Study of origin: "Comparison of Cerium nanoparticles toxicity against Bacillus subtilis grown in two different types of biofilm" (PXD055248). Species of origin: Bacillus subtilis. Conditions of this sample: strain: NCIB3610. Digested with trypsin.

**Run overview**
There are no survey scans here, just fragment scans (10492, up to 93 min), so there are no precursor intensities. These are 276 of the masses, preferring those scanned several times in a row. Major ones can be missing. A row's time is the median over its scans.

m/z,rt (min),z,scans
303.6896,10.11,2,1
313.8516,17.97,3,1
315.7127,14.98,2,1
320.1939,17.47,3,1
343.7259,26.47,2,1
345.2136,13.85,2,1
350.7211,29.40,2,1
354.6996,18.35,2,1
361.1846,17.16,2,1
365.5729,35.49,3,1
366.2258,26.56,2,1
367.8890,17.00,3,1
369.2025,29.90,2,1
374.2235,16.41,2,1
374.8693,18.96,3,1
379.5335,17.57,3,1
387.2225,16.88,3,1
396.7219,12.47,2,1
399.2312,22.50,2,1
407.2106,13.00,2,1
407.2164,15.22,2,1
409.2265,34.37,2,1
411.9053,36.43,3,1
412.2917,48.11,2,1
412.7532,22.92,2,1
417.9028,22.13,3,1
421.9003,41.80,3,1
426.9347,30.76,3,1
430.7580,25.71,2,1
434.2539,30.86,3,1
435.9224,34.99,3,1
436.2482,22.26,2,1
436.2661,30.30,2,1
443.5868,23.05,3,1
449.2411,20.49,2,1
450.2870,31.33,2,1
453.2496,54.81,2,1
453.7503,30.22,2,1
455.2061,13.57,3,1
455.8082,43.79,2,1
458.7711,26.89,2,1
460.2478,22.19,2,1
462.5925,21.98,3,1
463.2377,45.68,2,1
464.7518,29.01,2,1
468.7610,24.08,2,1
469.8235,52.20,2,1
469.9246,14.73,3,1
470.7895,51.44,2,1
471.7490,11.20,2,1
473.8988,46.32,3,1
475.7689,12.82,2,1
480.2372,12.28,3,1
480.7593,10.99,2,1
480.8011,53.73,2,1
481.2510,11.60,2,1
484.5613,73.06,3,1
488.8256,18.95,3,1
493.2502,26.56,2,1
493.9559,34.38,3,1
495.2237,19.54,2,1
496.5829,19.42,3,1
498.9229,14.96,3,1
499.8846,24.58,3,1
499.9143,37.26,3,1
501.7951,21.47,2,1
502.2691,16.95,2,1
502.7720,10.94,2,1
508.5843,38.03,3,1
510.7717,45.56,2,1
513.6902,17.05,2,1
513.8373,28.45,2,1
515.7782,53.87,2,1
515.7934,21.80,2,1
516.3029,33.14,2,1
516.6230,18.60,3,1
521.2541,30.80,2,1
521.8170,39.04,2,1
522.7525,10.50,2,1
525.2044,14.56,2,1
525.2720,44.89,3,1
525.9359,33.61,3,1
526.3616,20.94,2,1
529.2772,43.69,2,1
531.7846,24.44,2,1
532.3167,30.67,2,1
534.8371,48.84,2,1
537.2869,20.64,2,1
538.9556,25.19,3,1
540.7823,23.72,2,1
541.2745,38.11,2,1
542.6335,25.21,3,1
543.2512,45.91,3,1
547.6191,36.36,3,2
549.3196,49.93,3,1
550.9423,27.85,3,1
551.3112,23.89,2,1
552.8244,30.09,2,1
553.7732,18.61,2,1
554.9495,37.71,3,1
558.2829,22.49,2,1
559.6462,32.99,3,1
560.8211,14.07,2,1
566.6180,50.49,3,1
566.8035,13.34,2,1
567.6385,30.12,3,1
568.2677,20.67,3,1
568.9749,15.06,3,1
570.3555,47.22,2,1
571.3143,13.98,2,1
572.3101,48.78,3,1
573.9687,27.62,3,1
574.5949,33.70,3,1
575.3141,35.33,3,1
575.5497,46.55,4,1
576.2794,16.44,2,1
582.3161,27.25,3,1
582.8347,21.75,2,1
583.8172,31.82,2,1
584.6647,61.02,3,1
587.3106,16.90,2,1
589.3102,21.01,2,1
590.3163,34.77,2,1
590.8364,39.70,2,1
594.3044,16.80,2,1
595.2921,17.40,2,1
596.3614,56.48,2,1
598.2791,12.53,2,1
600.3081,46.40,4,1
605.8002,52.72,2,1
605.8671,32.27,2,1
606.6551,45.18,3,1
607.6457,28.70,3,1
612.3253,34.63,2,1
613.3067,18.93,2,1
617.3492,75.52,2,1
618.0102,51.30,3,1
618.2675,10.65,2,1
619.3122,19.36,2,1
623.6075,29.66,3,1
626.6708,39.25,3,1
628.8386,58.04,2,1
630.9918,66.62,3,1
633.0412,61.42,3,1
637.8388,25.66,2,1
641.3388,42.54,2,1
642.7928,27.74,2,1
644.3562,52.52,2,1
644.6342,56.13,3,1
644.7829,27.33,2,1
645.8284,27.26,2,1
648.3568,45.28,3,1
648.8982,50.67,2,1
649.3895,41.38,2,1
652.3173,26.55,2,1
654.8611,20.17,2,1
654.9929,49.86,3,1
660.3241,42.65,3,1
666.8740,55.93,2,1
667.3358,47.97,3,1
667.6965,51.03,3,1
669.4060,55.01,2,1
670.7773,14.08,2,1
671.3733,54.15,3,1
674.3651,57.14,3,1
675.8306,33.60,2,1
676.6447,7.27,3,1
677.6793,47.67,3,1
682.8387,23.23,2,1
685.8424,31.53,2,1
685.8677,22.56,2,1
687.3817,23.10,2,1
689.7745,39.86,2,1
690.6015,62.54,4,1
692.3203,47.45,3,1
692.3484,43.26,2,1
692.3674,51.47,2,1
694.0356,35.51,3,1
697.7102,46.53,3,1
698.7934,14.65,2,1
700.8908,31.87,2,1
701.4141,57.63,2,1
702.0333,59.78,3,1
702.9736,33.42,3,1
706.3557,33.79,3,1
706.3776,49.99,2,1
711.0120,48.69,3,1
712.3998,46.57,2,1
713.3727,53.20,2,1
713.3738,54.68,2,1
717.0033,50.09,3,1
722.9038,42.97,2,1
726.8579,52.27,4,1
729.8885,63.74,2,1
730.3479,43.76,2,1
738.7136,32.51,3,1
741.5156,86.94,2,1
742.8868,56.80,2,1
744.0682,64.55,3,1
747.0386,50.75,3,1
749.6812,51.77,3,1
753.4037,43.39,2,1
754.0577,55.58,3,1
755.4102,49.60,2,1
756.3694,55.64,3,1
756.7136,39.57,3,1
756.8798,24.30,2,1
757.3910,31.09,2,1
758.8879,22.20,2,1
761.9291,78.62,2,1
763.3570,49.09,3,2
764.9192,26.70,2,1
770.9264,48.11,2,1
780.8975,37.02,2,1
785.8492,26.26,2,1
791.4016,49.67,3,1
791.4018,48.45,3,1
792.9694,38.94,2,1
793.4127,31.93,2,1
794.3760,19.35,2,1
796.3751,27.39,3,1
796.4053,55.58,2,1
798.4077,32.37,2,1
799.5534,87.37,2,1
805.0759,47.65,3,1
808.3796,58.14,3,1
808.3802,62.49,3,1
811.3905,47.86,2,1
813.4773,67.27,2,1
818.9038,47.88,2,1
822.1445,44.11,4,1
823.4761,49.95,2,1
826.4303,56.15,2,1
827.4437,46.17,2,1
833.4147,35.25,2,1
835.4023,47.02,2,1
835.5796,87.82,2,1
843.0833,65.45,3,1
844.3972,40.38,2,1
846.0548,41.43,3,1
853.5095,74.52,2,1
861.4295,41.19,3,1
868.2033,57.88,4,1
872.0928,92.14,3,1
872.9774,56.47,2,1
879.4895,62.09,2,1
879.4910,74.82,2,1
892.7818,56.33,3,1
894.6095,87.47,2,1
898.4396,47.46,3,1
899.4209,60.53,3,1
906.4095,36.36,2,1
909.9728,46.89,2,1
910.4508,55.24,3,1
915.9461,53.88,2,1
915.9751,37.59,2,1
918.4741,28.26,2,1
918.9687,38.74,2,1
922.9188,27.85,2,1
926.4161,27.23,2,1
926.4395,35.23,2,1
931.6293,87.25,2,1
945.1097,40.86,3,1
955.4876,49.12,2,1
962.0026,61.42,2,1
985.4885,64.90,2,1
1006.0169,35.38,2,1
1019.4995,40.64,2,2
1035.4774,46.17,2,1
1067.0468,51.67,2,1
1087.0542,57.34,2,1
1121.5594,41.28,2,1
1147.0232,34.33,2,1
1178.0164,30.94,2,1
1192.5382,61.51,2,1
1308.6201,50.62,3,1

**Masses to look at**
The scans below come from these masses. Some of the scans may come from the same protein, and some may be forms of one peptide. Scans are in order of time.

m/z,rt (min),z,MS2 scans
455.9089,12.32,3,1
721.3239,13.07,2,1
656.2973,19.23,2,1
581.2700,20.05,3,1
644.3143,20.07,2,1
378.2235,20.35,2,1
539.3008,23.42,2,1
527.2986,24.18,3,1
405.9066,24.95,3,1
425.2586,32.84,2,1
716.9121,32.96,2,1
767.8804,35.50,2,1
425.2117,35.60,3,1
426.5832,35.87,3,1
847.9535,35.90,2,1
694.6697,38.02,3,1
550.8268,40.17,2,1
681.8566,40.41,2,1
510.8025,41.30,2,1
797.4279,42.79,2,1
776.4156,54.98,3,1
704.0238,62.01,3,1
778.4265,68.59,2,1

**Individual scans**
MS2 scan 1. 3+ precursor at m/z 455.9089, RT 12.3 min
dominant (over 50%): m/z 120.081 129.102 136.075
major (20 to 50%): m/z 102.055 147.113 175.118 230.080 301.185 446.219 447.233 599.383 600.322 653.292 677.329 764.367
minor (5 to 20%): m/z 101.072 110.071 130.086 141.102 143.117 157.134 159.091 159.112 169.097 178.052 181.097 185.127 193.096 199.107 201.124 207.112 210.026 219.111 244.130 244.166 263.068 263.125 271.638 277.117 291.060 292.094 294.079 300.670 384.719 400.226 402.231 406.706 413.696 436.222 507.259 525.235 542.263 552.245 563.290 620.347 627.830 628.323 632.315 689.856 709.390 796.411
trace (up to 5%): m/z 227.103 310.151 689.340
Top hit: HTATNQIPTTPGK
Est. probability: 0.99
Source protein: Beta-glucanase (bglS, P04957)
Ion assignments: {"101.072": "immonium Q", "110.071": "immonium H", "129.102": "y1-H2O", "130.086": "y1-NH3", "147.113": "y1", "263.125": "b5++", "300.670": "y6++", "301.185": "y3", "310.151": "b3", "402.231": "y4", "525.235": "b5", "600.322": "y6", "653.292": "b6"}

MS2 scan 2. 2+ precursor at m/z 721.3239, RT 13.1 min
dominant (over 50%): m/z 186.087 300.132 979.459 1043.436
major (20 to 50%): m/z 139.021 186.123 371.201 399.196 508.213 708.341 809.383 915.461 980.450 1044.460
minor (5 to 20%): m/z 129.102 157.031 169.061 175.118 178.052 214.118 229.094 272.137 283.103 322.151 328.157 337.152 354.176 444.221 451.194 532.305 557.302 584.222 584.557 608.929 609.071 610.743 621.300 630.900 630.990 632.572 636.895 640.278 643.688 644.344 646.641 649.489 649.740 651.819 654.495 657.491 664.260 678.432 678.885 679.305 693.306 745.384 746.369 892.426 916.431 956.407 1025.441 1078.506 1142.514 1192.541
Top hit: ANNVSM(ox)TSLGEM(ox)R
Est. probability: 0.99
Source protein: Beta-glucanase (bglS, P04957)
Ion assignments: {"169.061": "b2-NH3", "175.118": "y1", "186.087": "b2", "186.123": "internal NV-CO", "214.118": "internal NV", "229.094": "internal NN", "272.137": "a3", "283.103": "b3-NH3", "300.132": "b3", "322.151": "y2", "328.157": "internal NNV", "371.201": "a4", "399.196": "b4", "444.221": "y4-CH4SO", "451.194": "y3", "508.213": "y4", "557.302": "y5-CH4SO", "621.300": "y5", "708.341": "y6", "745.384": "y7-CH4SO", "809.383": "y7", "916.431": "b9-H2O", "956.407": "y8", "1025.441": "y9-H2O", "1043.436": "y9", "1142.514": "y10"}

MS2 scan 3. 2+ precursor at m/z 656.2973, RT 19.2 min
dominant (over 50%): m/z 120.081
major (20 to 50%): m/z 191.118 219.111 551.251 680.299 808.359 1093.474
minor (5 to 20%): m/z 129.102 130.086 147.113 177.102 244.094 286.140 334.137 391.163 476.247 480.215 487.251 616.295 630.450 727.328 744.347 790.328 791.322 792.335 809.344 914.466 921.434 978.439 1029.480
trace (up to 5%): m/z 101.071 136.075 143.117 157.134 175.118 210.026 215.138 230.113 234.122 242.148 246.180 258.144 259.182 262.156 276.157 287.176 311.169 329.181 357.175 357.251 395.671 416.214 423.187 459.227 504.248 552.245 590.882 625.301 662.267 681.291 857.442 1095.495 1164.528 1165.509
Top hit: FADGLQEAGM(ox)EK
Est. probability: 0.99
Source protein: Long-chain-fatty-acid--CoA ligase (lcfB, O07610)
Ion assignments: {"101.071": "immonium Q", "120.081": "immonium F", "129.102": "y1-H2O", "130.086": "y1-NH3", "147.113": "y1", "191.118": "a2", "219.111": "b2", "244.094": "internal ADG", "258.144": "y2-H2O", "276.157": "y2", "286.140": "internal DGL", "334.137": "b3", "391.163": "b4", "395.671": "y7-H2O++", "416.214": "y4-CH4SO", "423.187": "y3", "480.215": "y4", "487.251": "y5-CH4SO", "504.248": "b5", "551.251": "y5", "616.295": "y6-CH4SO", "680.299": "y6", "790.328": "y7-H2O", "791.322": "y7-NH3", "808.359": "y7", "857.442": "y8-CH4SO", "914.466": "y9-CH4SO", "921.434": "y8", "978.439": "y9", "1093.474": "y10", "1164.528": "y11"}

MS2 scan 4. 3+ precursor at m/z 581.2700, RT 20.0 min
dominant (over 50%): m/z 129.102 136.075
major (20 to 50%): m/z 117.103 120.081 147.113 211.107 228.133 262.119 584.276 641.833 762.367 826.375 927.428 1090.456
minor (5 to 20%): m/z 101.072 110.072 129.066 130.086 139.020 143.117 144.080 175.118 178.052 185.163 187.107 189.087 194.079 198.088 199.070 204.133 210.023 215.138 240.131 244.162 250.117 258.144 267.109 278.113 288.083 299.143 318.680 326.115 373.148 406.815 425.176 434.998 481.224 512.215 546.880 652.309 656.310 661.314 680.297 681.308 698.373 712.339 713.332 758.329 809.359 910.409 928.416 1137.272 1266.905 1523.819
Top hit: VQFNYYTNGAGNHEK
Est. probability: 0.99
Source protein: Beta-glucanase (bglS, P04957)
Ion assignments: {"101.072": "immonium Q", "110.072": "immonium H", "120.081": "immonium F", "129.066": "internal GA", "129.102": "y1-H2O", "130.086": "y1-NH3", "136.075": "immonium Y", "147.113": "y1", "211.107": "b2-NH3", "228.133": "b2", "250.117": "internal NY-CO", "258.144": "y2-H2O", "262.119": "internal FN", "267.109": "internal HE", "278.113": "internal NY", "584.276": "y5", "652.309": "b5", "712.339": "y7", "809.359": "y8-NH3", "826.375": "y8", "910.409": "y9-NH3", "927.428": "y9"}

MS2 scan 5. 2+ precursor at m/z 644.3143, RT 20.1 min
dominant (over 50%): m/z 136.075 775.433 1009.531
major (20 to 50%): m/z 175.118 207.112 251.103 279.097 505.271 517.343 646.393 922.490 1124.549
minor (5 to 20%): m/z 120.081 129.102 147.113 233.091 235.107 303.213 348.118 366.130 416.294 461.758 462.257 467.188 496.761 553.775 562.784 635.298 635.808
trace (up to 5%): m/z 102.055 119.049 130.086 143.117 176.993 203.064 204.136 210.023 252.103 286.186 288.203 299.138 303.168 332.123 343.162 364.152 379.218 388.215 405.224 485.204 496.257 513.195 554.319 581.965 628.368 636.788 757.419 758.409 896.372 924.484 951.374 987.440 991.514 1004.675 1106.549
Top hit: unknown

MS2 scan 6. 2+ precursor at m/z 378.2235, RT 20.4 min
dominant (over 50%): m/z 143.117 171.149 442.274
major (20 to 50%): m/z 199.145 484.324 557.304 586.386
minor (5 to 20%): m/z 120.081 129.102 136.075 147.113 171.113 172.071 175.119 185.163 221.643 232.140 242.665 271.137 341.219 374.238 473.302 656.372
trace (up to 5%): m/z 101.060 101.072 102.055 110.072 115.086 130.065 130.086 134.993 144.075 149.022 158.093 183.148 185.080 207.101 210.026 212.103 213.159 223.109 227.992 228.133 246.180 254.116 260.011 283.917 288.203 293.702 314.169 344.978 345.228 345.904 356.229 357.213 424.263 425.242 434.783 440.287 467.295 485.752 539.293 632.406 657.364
Top hit: VVDPLGR
Est. probability: 0.99
Source protein: Long-chain-fatty-acid--CoA ligase (lcfB, O07610)
Ion assignments: {"143.117": "internal LG-CO", "158.093": "y1-NH3", "171.113": "internal LG", "171.149": "a2", "175.119": "y1", "199.145": "b2", "221.643": "y4++", "232.140": "y2", "314.169": "b3", "345.228": "y3", "425.242": "y4-NH3", "442.274": "y4", "539.293": "y5-H2O", "557.304": "y5", "656.372": "y6"}

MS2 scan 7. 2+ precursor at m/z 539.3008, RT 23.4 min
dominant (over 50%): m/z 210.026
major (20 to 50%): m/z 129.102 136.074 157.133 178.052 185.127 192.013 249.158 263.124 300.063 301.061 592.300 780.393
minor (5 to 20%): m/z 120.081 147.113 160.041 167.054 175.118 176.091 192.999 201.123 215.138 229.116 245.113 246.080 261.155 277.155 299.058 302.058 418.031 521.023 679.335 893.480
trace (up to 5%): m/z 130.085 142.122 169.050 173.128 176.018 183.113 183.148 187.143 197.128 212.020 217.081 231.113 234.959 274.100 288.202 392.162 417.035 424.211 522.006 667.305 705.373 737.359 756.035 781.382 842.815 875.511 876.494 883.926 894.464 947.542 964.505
Top hit: LALTSPAYNK
Est. probability: 0.99
Source protein: Beta-glucanase (bglS, P04957)
Ion assignments: {"129.102": "y1-H2O", "130.085": "y1-NH3", "136.074": "immonium Y", "147.113": "y1", "157.133": "a2", "185.127": "b2", "261.155": "y2", "424.211": "y3", "592.300": "y5", "679.335": "y6", "780.393": "y7", "893.480": "y8", "964.505": "y9"}

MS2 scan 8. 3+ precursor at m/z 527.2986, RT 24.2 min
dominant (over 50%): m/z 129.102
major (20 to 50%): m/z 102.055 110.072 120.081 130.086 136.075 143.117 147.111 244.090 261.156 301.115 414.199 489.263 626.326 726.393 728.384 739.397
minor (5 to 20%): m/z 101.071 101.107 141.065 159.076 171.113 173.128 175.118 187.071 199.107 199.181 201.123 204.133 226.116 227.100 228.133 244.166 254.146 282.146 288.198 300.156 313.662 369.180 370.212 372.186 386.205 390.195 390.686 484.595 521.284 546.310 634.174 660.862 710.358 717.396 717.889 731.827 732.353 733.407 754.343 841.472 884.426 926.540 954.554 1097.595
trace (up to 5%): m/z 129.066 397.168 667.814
Top hit: KPGSIGTSILHVENK
Est. probability: 0.99
Source protein: Long-chain-fatty-acid--CoA ligase (lcfB, O07610)
Ion assignments: {"101.107": "a1", "102.055": "immonium E", "110.072": "immonium H", "129.102": "y1-H2O", "130.086": "y1-NH3", "147.111": "y1", "261.156": "y2", "313.662": "y5++", "370.212": "b4", "372.186": "y3-H2O", "390.195": "y3", "484.595": "y14+++", "489.263": "y4", "521.284": "p-H2O+++", "546.310": "b11++", "626.326": "y5", "717.396": "b14++", "717.889": "y14-NH3++", "726.393": "y14++", "728.384": "b8", "739.397": "y6", "841.472": "b9", "954.554": "b10", "1097.595": "y10"}

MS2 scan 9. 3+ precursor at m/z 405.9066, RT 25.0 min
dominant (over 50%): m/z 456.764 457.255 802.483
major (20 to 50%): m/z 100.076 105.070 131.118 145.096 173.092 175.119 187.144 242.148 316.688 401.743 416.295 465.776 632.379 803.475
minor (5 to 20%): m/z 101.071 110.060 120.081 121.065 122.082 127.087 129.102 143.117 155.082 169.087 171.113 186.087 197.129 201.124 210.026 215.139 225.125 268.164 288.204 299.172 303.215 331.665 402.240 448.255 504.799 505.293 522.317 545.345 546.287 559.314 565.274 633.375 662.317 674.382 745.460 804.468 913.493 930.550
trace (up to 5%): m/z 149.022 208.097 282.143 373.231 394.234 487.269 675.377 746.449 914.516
Top hit: ATLQGLSELKR
Est. probability: 0.99
Source protein: Small ribosomal subunit protein uS5 (rpsE, P21467)
Ion assignments: {"101.071": "immonium Q", "143.117": "internal GL-CO", "145.096": "a2", "155.082": "b2-H2O", "171.113": "internal GL", "173.092": "b2", "175.119": "y1", "186.087": "internal QG", "187.144": "internal TL-CO", "197.129": "internal TL-H2O", "201.124": "internal LS", "215.139": "internal TL", "268.164": "b3-H2O", "299.172": "internal LQG", "303.215": "y2", "316.688": "y5++", "373.231": "y6++", "401.743": "y7++", "416.295": "y3", "456.764": "y8-H2O++", "457.255": "y8-NH3++", "465.776": "y8++", "522.317": "y9++", "545.345": "y4", "632.379": "y5", "745.460": "y6", "802.483": "y7", "913.493": "b9", "930.550": "y8"}

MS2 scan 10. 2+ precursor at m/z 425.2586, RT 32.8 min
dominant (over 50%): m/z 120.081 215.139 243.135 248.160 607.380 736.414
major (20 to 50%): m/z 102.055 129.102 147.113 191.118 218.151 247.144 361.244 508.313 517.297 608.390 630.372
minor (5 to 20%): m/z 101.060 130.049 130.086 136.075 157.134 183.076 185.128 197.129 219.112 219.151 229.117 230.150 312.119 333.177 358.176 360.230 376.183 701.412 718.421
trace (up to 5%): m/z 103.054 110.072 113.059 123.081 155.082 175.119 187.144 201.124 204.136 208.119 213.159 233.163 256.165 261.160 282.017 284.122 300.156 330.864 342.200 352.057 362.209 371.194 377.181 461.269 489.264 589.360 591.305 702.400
Top hit: IEVFLTK
Est. probability: 0.99
Source protein: PTS system trehalose-specific EIIBC component (treP, P39794)
Ion assignments: {"102.055": "immonium E", "120.081": "immonium F", "129.102": "y1-H2O", "130.086": "y1-NH3", "147.113": "y1", "201.124": "internal EV-CO", "215.139": "a2", "219.151": "internal VF-CO", "229.117": "internal EV", "230.150": "y2-H2O", "233.163": "internal FL-CO", "243.135": "b2", "247.144": "internal VF", "248.160": "y2", "261.160": "internal FL", "342.200": "b3", "360.230": "internal VFL", "361.244": "y3", "362.209": "internal FLT", "489.264": "b4", "508.313": "y4", "589.360": "y5-H2O", "607.380": "y5", "718.421": "y6-H2O", "736.414": "y6"}

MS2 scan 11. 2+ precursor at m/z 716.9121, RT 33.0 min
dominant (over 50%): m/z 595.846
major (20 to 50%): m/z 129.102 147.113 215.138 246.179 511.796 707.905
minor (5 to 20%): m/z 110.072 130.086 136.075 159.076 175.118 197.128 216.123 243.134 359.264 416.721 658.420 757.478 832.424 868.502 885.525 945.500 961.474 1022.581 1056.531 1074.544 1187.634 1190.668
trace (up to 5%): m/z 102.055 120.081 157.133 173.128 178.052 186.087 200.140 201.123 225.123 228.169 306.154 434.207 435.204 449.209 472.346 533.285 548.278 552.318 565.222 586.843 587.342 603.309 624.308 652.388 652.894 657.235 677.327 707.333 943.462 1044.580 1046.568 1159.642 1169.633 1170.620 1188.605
Top hit: ELPAHQVGELIVK
Est. probability: 0.99
Source protein: Long-chain-fatty-acid--CoA ligase (lcfB, O07610)
Ion assignments: {"102.055": "a1", "110.072": "immonium H", "129.102": "y1-H2O", "130.086": "y1-NH3", "147.113": "y1", "215.138": "a2", "225.123": "b2-H2O", "228.169": "y2-H2O", "243.134": "b2", "246.179": "y2", "306.154": "internal PAH", "359.264": "y3", "416.721": "b8++", "472.346": "y4", "511.796": "y9++", "548.278": "b5", "586.843": "y11-H2O++", "587.342": "y11-NH3++", "595.846": "y11++", "652.388": "y12++", "652.894": "y12++ M+1", "658.420": "y6", "707.905": "p-H2O++", "757.478": "y7", "832.424": "b8", "868.502": "y8-NH3", "885.525": "y8", "943.462": "b9-H2O", "961.474": "b9", "1022.581": "y9", "1056.531": "b10-H2O", "1074.544": "b10", "1159.642": "a11", "1169.633": "b11-H2O", "1170.620": "b11-NH3", "1187.634": "b11", "1190.668": "y11"}

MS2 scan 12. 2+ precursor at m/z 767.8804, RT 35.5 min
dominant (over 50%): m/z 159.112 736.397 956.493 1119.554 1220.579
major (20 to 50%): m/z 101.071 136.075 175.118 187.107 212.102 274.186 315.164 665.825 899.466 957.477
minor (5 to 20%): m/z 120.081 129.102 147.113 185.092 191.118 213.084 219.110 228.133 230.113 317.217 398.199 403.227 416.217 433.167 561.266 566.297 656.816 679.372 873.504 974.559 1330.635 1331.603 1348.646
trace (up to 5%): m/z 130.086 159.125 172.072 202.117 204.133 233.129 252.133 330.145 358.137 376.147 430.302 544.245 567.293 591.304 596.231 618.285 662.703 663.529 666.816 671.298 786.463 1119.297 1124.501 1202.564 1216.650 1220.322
Top hit: SVQTYGYGLYEVR
Est. probability: 0.99
Source protein: Beta-glucanase (bglS, P04957)
Ion assignments: {"101.071": "immonium Q", "136.075": "immonium Y", "159.112": "a2", "175.118": "y1", "187.107": "b2", "202.117": "internal QT-CO", "212.102": "internal QT-H2O", "228.133": "internal VQ", "230.113": "internal QT", "274.186": "y2", "315.164": "b3", "398.199": "b4-H2O", "403.227": "y3", "416.217": "b4", "561.266": "b5-H2O", "566.297": "y4", "618.285": "b6-H2O", "665.825": "y11-H2O++", "679.372": "y5", "736.397": "y6", "899.466": "y7", "956.493": "y8", "1119.554": "y9", "1202.564": "y10-H2O", "1220.579": "y10", "1330.635": "y11-H2O", "1331.603": "y11-NH3", "1348.646": "y11"}

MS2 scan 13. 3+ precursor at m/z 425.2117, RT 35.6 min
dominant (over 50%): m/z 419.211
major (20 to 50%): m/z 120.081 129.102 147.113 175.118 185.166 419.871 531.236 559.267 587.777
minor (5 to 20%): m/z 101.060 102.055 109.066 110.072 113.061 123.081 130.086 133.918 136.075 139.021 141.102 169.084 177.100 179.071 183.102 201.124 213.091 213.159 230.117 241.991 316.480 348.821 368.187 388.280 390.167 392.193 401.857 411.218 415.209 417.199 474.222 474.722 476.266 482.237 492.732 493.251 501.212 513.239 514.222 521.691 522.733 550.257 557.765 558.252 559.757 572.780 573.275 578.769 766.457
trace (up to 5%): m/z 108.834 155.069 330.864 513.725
Top hit: unassigned

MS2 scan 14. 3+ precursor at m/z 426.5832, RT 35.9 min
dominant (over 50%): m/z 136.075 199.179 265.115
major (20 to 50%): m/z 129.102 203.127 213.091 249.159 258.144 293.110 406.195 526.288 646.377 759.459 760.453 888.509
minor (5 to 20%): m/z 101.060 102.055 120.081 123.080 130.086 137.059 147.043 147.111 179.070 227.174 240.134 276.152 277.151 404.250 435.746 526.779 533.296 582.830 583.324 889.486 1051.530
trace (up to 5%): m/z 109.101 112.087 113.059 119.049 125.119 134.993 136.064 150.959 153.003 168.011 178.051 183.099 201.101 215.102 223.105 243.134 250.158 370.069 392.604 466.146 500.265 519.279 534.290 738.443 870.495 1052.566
Top hit: ILYELLEKEK
Est. probability: 0.99
Source protein: Uncharacterized protein YydC (yydC, Q45599)
Ion assignments: {"102.055": "immonium E", "129.102": "y1-H2O", "130.086": "y1-NH3", "136.075": "immonium Y", "147.111": "y1", "199.179": "a2", "227.174": "b2", "243.134": "internal EL", "258.144": "y2-H2O", "276.152": "y2", "404.250": "y3", "406.195": "internal LYE", "435.746": "y7-H2O++", "519.279": "b4", "526.288": "y8++", "533.296": "y4", "582.830": "y9++", "646.377": "y5", "759.459": "y6", "870.495": "y7-H2O", "888.509": "y7"}

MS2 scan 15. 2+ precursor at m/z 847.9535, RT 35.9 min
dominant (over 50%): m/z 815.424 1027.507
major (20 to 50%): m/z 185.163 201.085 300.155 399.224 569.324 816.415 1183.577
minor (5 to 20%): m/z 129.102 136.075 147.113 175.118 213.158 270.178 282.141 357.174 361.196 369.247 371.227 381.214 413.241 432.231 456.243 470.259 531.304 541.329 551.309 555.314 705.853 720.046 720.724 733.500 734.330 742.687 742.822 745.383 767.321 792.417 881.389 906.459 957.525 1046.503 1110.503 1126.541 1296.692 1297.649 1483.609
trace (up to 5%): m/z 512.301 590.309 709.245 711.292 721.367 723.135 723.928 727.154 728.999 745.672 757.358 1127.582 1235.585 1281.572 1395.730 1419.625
Top hit: EAVVIGVPDPQSGEAVK
Est. probability: 0.99
Source protein: Long-chain-fatty-acid--CoA ligase (lcfB, O07610)
Ion assignments: {"129.102": "y1-H2O", "147.113": "y1", "185.163": "internal VI-CO", "201.085": "b2", "213.158": "internal VI", "270.178": "internal AVV", "282.141": "b3-H2O", "300.155": "b3", "357.174": "internal GEAV", "369.247": "internal VVIG", "371.227": "a4", "381.214": "b4-H2O", "399.224": "b4", "512.301": "b5", "541.329": "a6", "551.309": "b6-H2O", "569.324": "b6", "590.309": "y6", "815.424": "y8", "1027.507": "y10", "1183.577": "y12", "1296.692": "y13", "1395.730": "y14"}

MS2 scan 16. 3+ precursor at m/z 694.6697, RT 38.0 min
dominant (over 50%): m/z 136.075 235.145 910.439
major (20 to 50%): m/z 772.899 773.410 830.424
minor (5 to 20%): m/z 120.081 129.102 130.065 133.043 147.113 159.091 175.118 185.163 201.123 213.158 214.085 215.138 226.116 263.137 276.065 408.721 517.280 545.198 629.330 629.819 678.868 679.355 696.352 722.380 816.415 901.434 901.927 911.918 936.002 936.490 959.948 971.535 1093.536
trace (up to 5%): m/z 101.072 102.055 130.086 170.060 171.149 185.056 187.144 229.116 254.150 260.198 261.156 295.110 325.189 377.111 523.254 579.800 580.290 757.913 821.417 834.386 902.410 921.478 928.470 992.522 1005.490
Top hit: YVC(cam)DTSVVLNDALDEGRR
Est. probability: 0.99
Source protein: Adenylosuccinate synthetase (purA, P29726)
Ion assignments: {"102.055": "immonium E", "133.043": "immonium C(cam)", "136.075": "immonium Y", "175.118": "y1", "185.163": "internal VL-CO", "201.123": "internal LD-CO", "213.158": "internal VL", "229.116": "internal LD", "235.145": "a2", "263.137": "b2", "276.065": "internal C(cam)D", "377.111": "internal C(cam)DT", "408.721": "y7++", "517.280": "y4", "523.254": "y9++", "579.800": "y10++", "629.330": "y11++", "678.868": "y12++", "722.380": "y13++", "772.899": "y14++", "821.417": "y15-H2O++", "830.424": "y15++", "901.434": "y16-H2O++", "901.927": "y16-NH3++", "910.439": "y16++"}

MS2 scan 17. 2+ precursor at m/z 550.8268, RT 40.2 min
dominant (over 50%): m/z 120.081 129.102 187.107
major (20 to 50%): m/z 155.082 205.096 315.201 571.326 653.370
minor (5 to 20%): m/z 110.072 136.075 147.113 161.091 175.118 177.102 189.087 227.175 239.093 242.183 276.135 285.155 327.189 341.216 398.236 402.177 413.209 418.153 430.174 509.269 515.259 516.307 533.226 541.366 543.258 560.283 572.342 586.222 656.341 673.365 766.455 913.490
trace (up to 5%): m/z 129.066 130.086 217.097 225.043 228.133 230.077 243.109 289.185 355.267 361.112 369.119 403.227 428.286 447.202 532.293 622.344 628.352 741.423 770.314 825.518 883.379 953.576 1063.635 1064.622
Top hit: FGAGNILLKPA
Est. probability: 0.99
Source protein: Small ribosomal subunit protein uS5 (rpsE, P21467)
Ion assignments: {"120.081": "immonium F", "129.066": "internal GA", "177.102": "a2", "187.107": "y2", "205.096": "b2", "227.175": "internal IL", "228.133": "internal NI", "242.183": "internal LK", "243.109": "internal AGN", "276.135": "b3", "285.155": "internal GNI", "315.201": "y3", "341.216": "internal NIL", "355.267": "internal LLK", "398.236": "internal GNIL", "428.286": "y4", "430.174": "b5-NH3", "447.202": "b5", "541.366": "y5", "543.258": "b6-NH3", "560.283": "b6", "656.341": "b7-NH3", "673.365": "b7", "825.518": "y8", "953.576": "y10"}

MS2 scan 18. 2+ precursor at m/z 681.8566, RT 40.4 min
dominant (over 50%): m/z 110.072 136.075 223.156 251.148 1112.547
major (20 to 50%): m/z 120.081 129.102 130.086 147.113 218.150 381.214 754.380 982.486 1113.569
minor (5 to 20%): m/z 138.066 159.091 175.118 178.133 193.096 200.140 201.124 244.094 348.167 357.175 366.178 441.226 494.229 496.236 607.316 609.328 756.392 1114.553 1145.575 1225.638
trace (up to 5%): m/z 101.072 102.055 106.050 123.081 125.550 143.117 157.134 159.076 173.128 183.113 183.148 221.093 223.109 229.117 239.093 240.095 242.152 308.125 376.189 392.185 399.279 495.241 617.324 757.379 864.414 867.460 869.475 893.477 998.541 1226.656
Top hit: HIDQLFLDYAK
Est. probability: 0.99
Source protein: Uncharacterized protein YydC (yydC, Q45599)
Ion assignments: {"101.072": "immonium Q", "110.072": "immonium H", "120.081": "immonium F", "129.102": "y1-H2O", "130.086": "y1-NH3", "136.075": "immonium Y", "147.113": "y1", "200.140": "y2-H2O", "201.124": "y2-NH3", "218.150": "y2", "223.156": "a2", "229.117": "internal ID", "244.094": "internal DQ", "251.148": "b2", "348.167": "b3-H2O", "357.175": "internal IDQ", "366.178": "b3", "381.214": "y3", "494.229": "b4", "496.236": "y4", "607.316": "b5", "609.328": "y5", "754.380": "b6", "756.392": "y6", "867.460": "b7", "869.475": "y7", "982.486": "b8", "1112.547": "y9", "1145.575": "b9", "1225.638": "y10"}

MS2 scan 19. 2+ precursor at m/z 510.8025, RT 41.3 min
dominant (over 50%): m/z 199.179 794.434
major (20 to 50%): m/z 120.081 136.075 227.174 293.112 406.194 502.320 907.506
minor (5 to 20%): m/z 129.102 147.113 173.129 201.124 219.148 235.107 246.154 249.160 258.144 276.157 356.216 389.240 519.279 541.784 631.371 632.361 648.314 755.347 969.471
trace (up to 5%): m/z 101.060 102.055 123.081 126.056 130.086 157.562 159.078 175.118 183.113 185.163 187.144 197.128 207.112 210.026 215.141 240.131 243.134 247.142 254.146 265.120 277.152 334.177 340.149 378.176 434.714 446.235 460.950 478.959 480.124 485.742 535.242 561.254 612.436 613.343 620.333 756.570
Relative to scan 14, this peptide measures about 257.14 Da lighter. Recurring here: scan 14's b2, b4, y1 and y2. Shifted by that mass: scan 14's y5 to 389.240 (y3 here), y6 to 502.320 (y4 here), y7 to 631.371 (y5 here).
Top hit: ILYELLEK
Est. probability: 0.99
Source protein: Uncharacterized protein YydC (yydC, Q45599)
Ion assignments: {"102.055": "immonium E", "129.102": "y1-H2O", "130.086": "y1-NH3", "136.075": "immonium Y", "147.113": "y1", "199.179": "a2", "227.174": "b2", "243.134": "internal EL", "249.160": "internal LY-CO", "258.144": "y2-H2O", "265.120": "internal YE-CO", "276.157": "y2", "277.152": "internal LY", "293.112": "internal YE", "356.216": "internal ELL", "389.240": "y3", "406.194": "internal LYE", "502.320": "y4", "519.279": "b4", "631.371": "y5", "632.361": "b5", "794.434": "y6", "907.506": "y7"}

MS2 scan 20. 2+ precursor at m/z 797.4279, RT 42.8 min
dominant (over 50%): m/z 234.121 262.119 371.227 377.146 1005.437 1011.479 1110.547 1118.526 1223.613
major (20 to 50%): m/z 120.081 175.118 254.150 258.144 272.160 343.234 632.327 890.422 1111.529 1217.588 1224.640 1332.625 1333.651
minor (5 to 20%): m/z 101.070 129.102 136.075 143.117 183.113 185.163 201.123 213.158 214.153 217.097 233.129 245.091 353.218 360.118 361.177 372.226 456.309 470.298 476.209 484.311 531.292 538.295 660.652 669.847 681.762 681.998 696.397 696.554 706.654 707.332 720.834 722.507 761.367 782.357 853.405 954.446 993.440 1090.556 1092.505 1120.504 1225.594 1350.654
Top hit: ISAVIVGTAEDIYSR
Est. probability: 0.99
Source protein: Spore coat polysaccharide biosynthesis protein SpsB (spsB, P39622)
Ion assignments: {"136.075": "immonium Y", "175.118": "y1", "183.113": "b2-H2O", "201.123": "b2", "254.150": "b3-H2O", "258.144": "internal SAV", "272.160": "b3", "343.234": "a4", "353.218": "b4-H2O", "371.227": "b4", "484.311": "b5", "538.295": "y4", "782.357": "y6", "853.405": "y7", "954.446": "y8", "1011.479": "y9", "1110.547": "y10", "1223.613": "y11"}
Probable co-eluting peptide: NFDVLDEETGLADR, 2+, precursor 797.37. Ions: b2 262.119, b3 377.146, b4 476.209, y8 890.422, y9 1005.437, y10 1118.526, y11 1217.588, y12 1332.625

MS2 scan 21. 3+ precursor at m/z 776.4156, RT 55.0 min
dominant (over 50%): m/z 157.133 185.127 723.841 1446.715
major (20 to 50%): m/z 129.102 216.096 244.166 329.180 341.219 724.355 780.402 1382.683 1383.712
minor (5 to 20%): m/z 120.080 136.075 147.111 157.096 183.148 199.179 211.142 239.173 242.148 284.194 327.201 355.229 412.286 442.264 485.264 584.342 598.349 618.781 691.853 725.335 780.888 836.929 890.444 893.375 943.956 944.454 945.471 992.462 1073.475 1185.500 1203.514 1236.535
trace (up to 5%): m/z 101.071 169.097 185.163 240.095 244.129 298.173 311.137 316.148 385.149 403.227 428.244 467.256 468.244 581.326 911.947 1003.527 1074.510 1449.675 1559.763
Top hit: AIVGVSQLLPLYESM(ox)HESLPK
Est. probability: 0.99
Source protein: Long-chain-fatty-acid--CoA ligase (lcfB, O07610)
Ion assignments: {"101.071": "immonium Q", "129.102": "y1-H2O", "136.075": "immonium Y", "147.111": "y1", "157.096": "internal VG", "157.133": "a2", "183.148": "internal LP-CO", "185.127": "b2", "211.142": "internal LP", "216.096": "internal SQ", "242.148": "internal QL", "244.129": "internal GVS", "244.166": "y2", "284.194": "b3", "298.173": "internal SLP", "329.180": "internal SQL", "341.219": "b4", "355.229": "internal QLL", "442.264": "internal SQLL", "618.781": "y10++", "723.841": "y12++", "780.402": "y13++", "836.929": "y14++", "944.454": "y8", "1073.475": "y9", "1236.535": "y10", "1382.683": "y12-CH4SO", "1446.715": "y12", "1559.763": "y13"}

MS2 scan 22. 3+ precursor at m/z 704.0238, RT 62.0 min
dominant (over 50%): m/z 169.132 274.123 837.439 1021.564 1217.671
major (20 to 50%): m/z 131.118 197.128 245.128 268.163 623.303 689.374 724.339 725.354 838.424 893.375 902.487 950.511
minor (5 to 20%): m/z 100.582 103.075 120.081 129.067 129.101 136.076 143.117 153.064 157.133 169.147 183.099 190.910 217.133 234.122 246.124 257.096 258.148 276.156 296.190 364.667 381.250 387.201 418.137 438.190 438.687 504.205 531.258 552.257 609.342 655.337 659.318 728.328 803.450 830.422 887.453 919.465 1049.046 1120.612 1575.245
Top hit: LC(cam)ISGGASM(ox)PVALLTAFEEK
Est. probability: 0.99
Source protein: Long-chain-fatty-acid--CoA ligase (lcfB, O07610)
Ion assignments: {"120.081": "immonium F", "129.067": "internal GA", "129.101": "y1-H2O", "169.132": "internal PV-CO", "197.128": "internal PV", "246.124": "a2", "258.148": "y2-H2O", "268.163": "internal PVA", "274.123": "b2", "276.156": "y2", "381.250": "internal PVAL", "387.201": "b3", "531.258": "b5", "552.257": "y4", "609.342": "y11++", "623.303": "y5", "659.318": "b7", "724.339": "y6", "728.328": "b8-H2O", "837.439": "y7", "893.375": "b9", "950.511": "y8", "1021.564": "y9", "1120.612": "y10", "1217.671": "y11"}

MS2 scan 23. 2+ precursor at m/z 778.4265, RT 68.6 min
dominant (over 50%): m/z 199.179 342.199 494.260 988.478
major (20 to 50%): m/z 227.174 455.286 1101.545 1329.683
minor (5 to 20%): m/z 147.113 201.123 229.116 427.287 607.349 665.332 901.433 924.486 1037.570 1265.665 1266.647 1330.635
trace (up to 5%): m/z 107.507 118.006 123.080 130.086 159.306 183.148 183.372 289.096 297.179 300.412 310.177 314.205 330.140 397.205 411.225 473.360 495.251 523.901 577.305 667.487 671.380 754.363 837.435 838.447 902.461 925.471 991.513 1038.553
Top hit: LIDLLSFM(ox)LPSYK
Est. probability: 0.99
Source protein: Nucleotide-binding protein YvcJ (yvcJ, O06973)
Ion assignments: {"130.086": "y1-NH3", "147.113": "y1", "199.179": "a2", "201.123": "internal LS", "227.174": "b2", "229.116": "internal ID", "310.177": "y2", "314.205": "a3", "342.199": "b3", "397.205": "y3", "427.287": "a4", "455.286": "b4", "494.260": "y4", "607.349": "y5", "665.332": "y11++", "901.433": "y7", "924.486": "y8-CH4SO", "988.478": "y8", "1037.570": "y9-CH4SO", "1101.545": "y9", "1329.683": "y11"}

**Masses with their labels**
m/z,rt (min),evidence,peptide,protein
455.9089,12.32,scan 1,HTATNQIPTTPGK,bglS
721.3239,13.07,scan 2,ANNVSM(ox)TSLGEM(ox)R,bglS
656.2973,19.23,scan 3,FADGLQEAGM(ox)EK,lcfB
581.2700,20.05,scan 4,VQFNYYTNGAGNHEK,bglS
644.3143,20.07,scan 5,no label,-
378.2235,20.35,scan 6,VVDPLGR,lcfB
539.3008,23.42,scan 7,LALTSPAYNK,bglS
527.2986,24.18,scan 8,KPGSIGTSILHVENK,lcfB
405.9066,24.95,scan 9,ATLQGLSELKR,rpsE
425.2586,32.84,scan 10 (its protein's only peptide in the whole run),IEVFLTK,treP (rests on one peptide)
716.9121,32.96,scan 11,ELPAHQVGELIVK,lcfB
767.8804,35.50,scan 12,SVQTYGYGLYEVR,bglS
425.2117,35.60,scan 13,no label,-
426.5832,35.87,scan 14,ILYELLEKEK,yydC
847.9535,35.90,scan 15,EAVVIGVPDPQSGEAVK,lcfB
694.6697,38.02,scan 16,YVC(cam)DTSVVLNDALDEGRR,purA
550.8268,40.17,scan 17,FGAGNILLKPA,rpsE
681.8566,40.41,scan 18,HIDQLFLDYAK,yydC
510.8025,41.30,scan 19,ILYELLEK,yydC
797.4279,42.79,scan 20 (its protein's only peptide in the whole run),ISAVIVGTAEDIYSR,spsB (rests on one peptide)
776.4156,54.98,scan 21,AIVGVSQLLPLYESM(ox)HESLPK,lcfB
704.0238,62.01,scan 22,LC(cam)ISGGASM(ox)PVALLTAFEEK,lcfB
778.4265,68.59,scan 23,LIDLLSFM(ox)LPSYK,yvcJ

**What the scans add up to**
- Scans 1, 2, 4, 7 and 12: 5 peptides of Beta-glucanase (bglS, P04957). These scans cover residues 64-86, 94-106, 146-160 and 194-206 of its 242 residues.
- Scans 3, 6, 8, 11, 15, 21 and 22: 7 peptides of Long-chain-fatty-acid--CoA ligase (lcfB, O07610). These scans cover residues 39-50, 101-121, 287-306, 334-368 and 440-456 of its 513 residues.
- Scans 9 and 17: 2 peptides of Small ribosomal subunit protein uS5 (rpsE, P21467). These scans cover residues 89-99 and 139-149 of its 166 residues.
- Scans 14, 18 and 19: 3 peptides of Uncharacterized protein YydC (yydC, Q45599). These scans cover residues 73-93 of its 132 residues.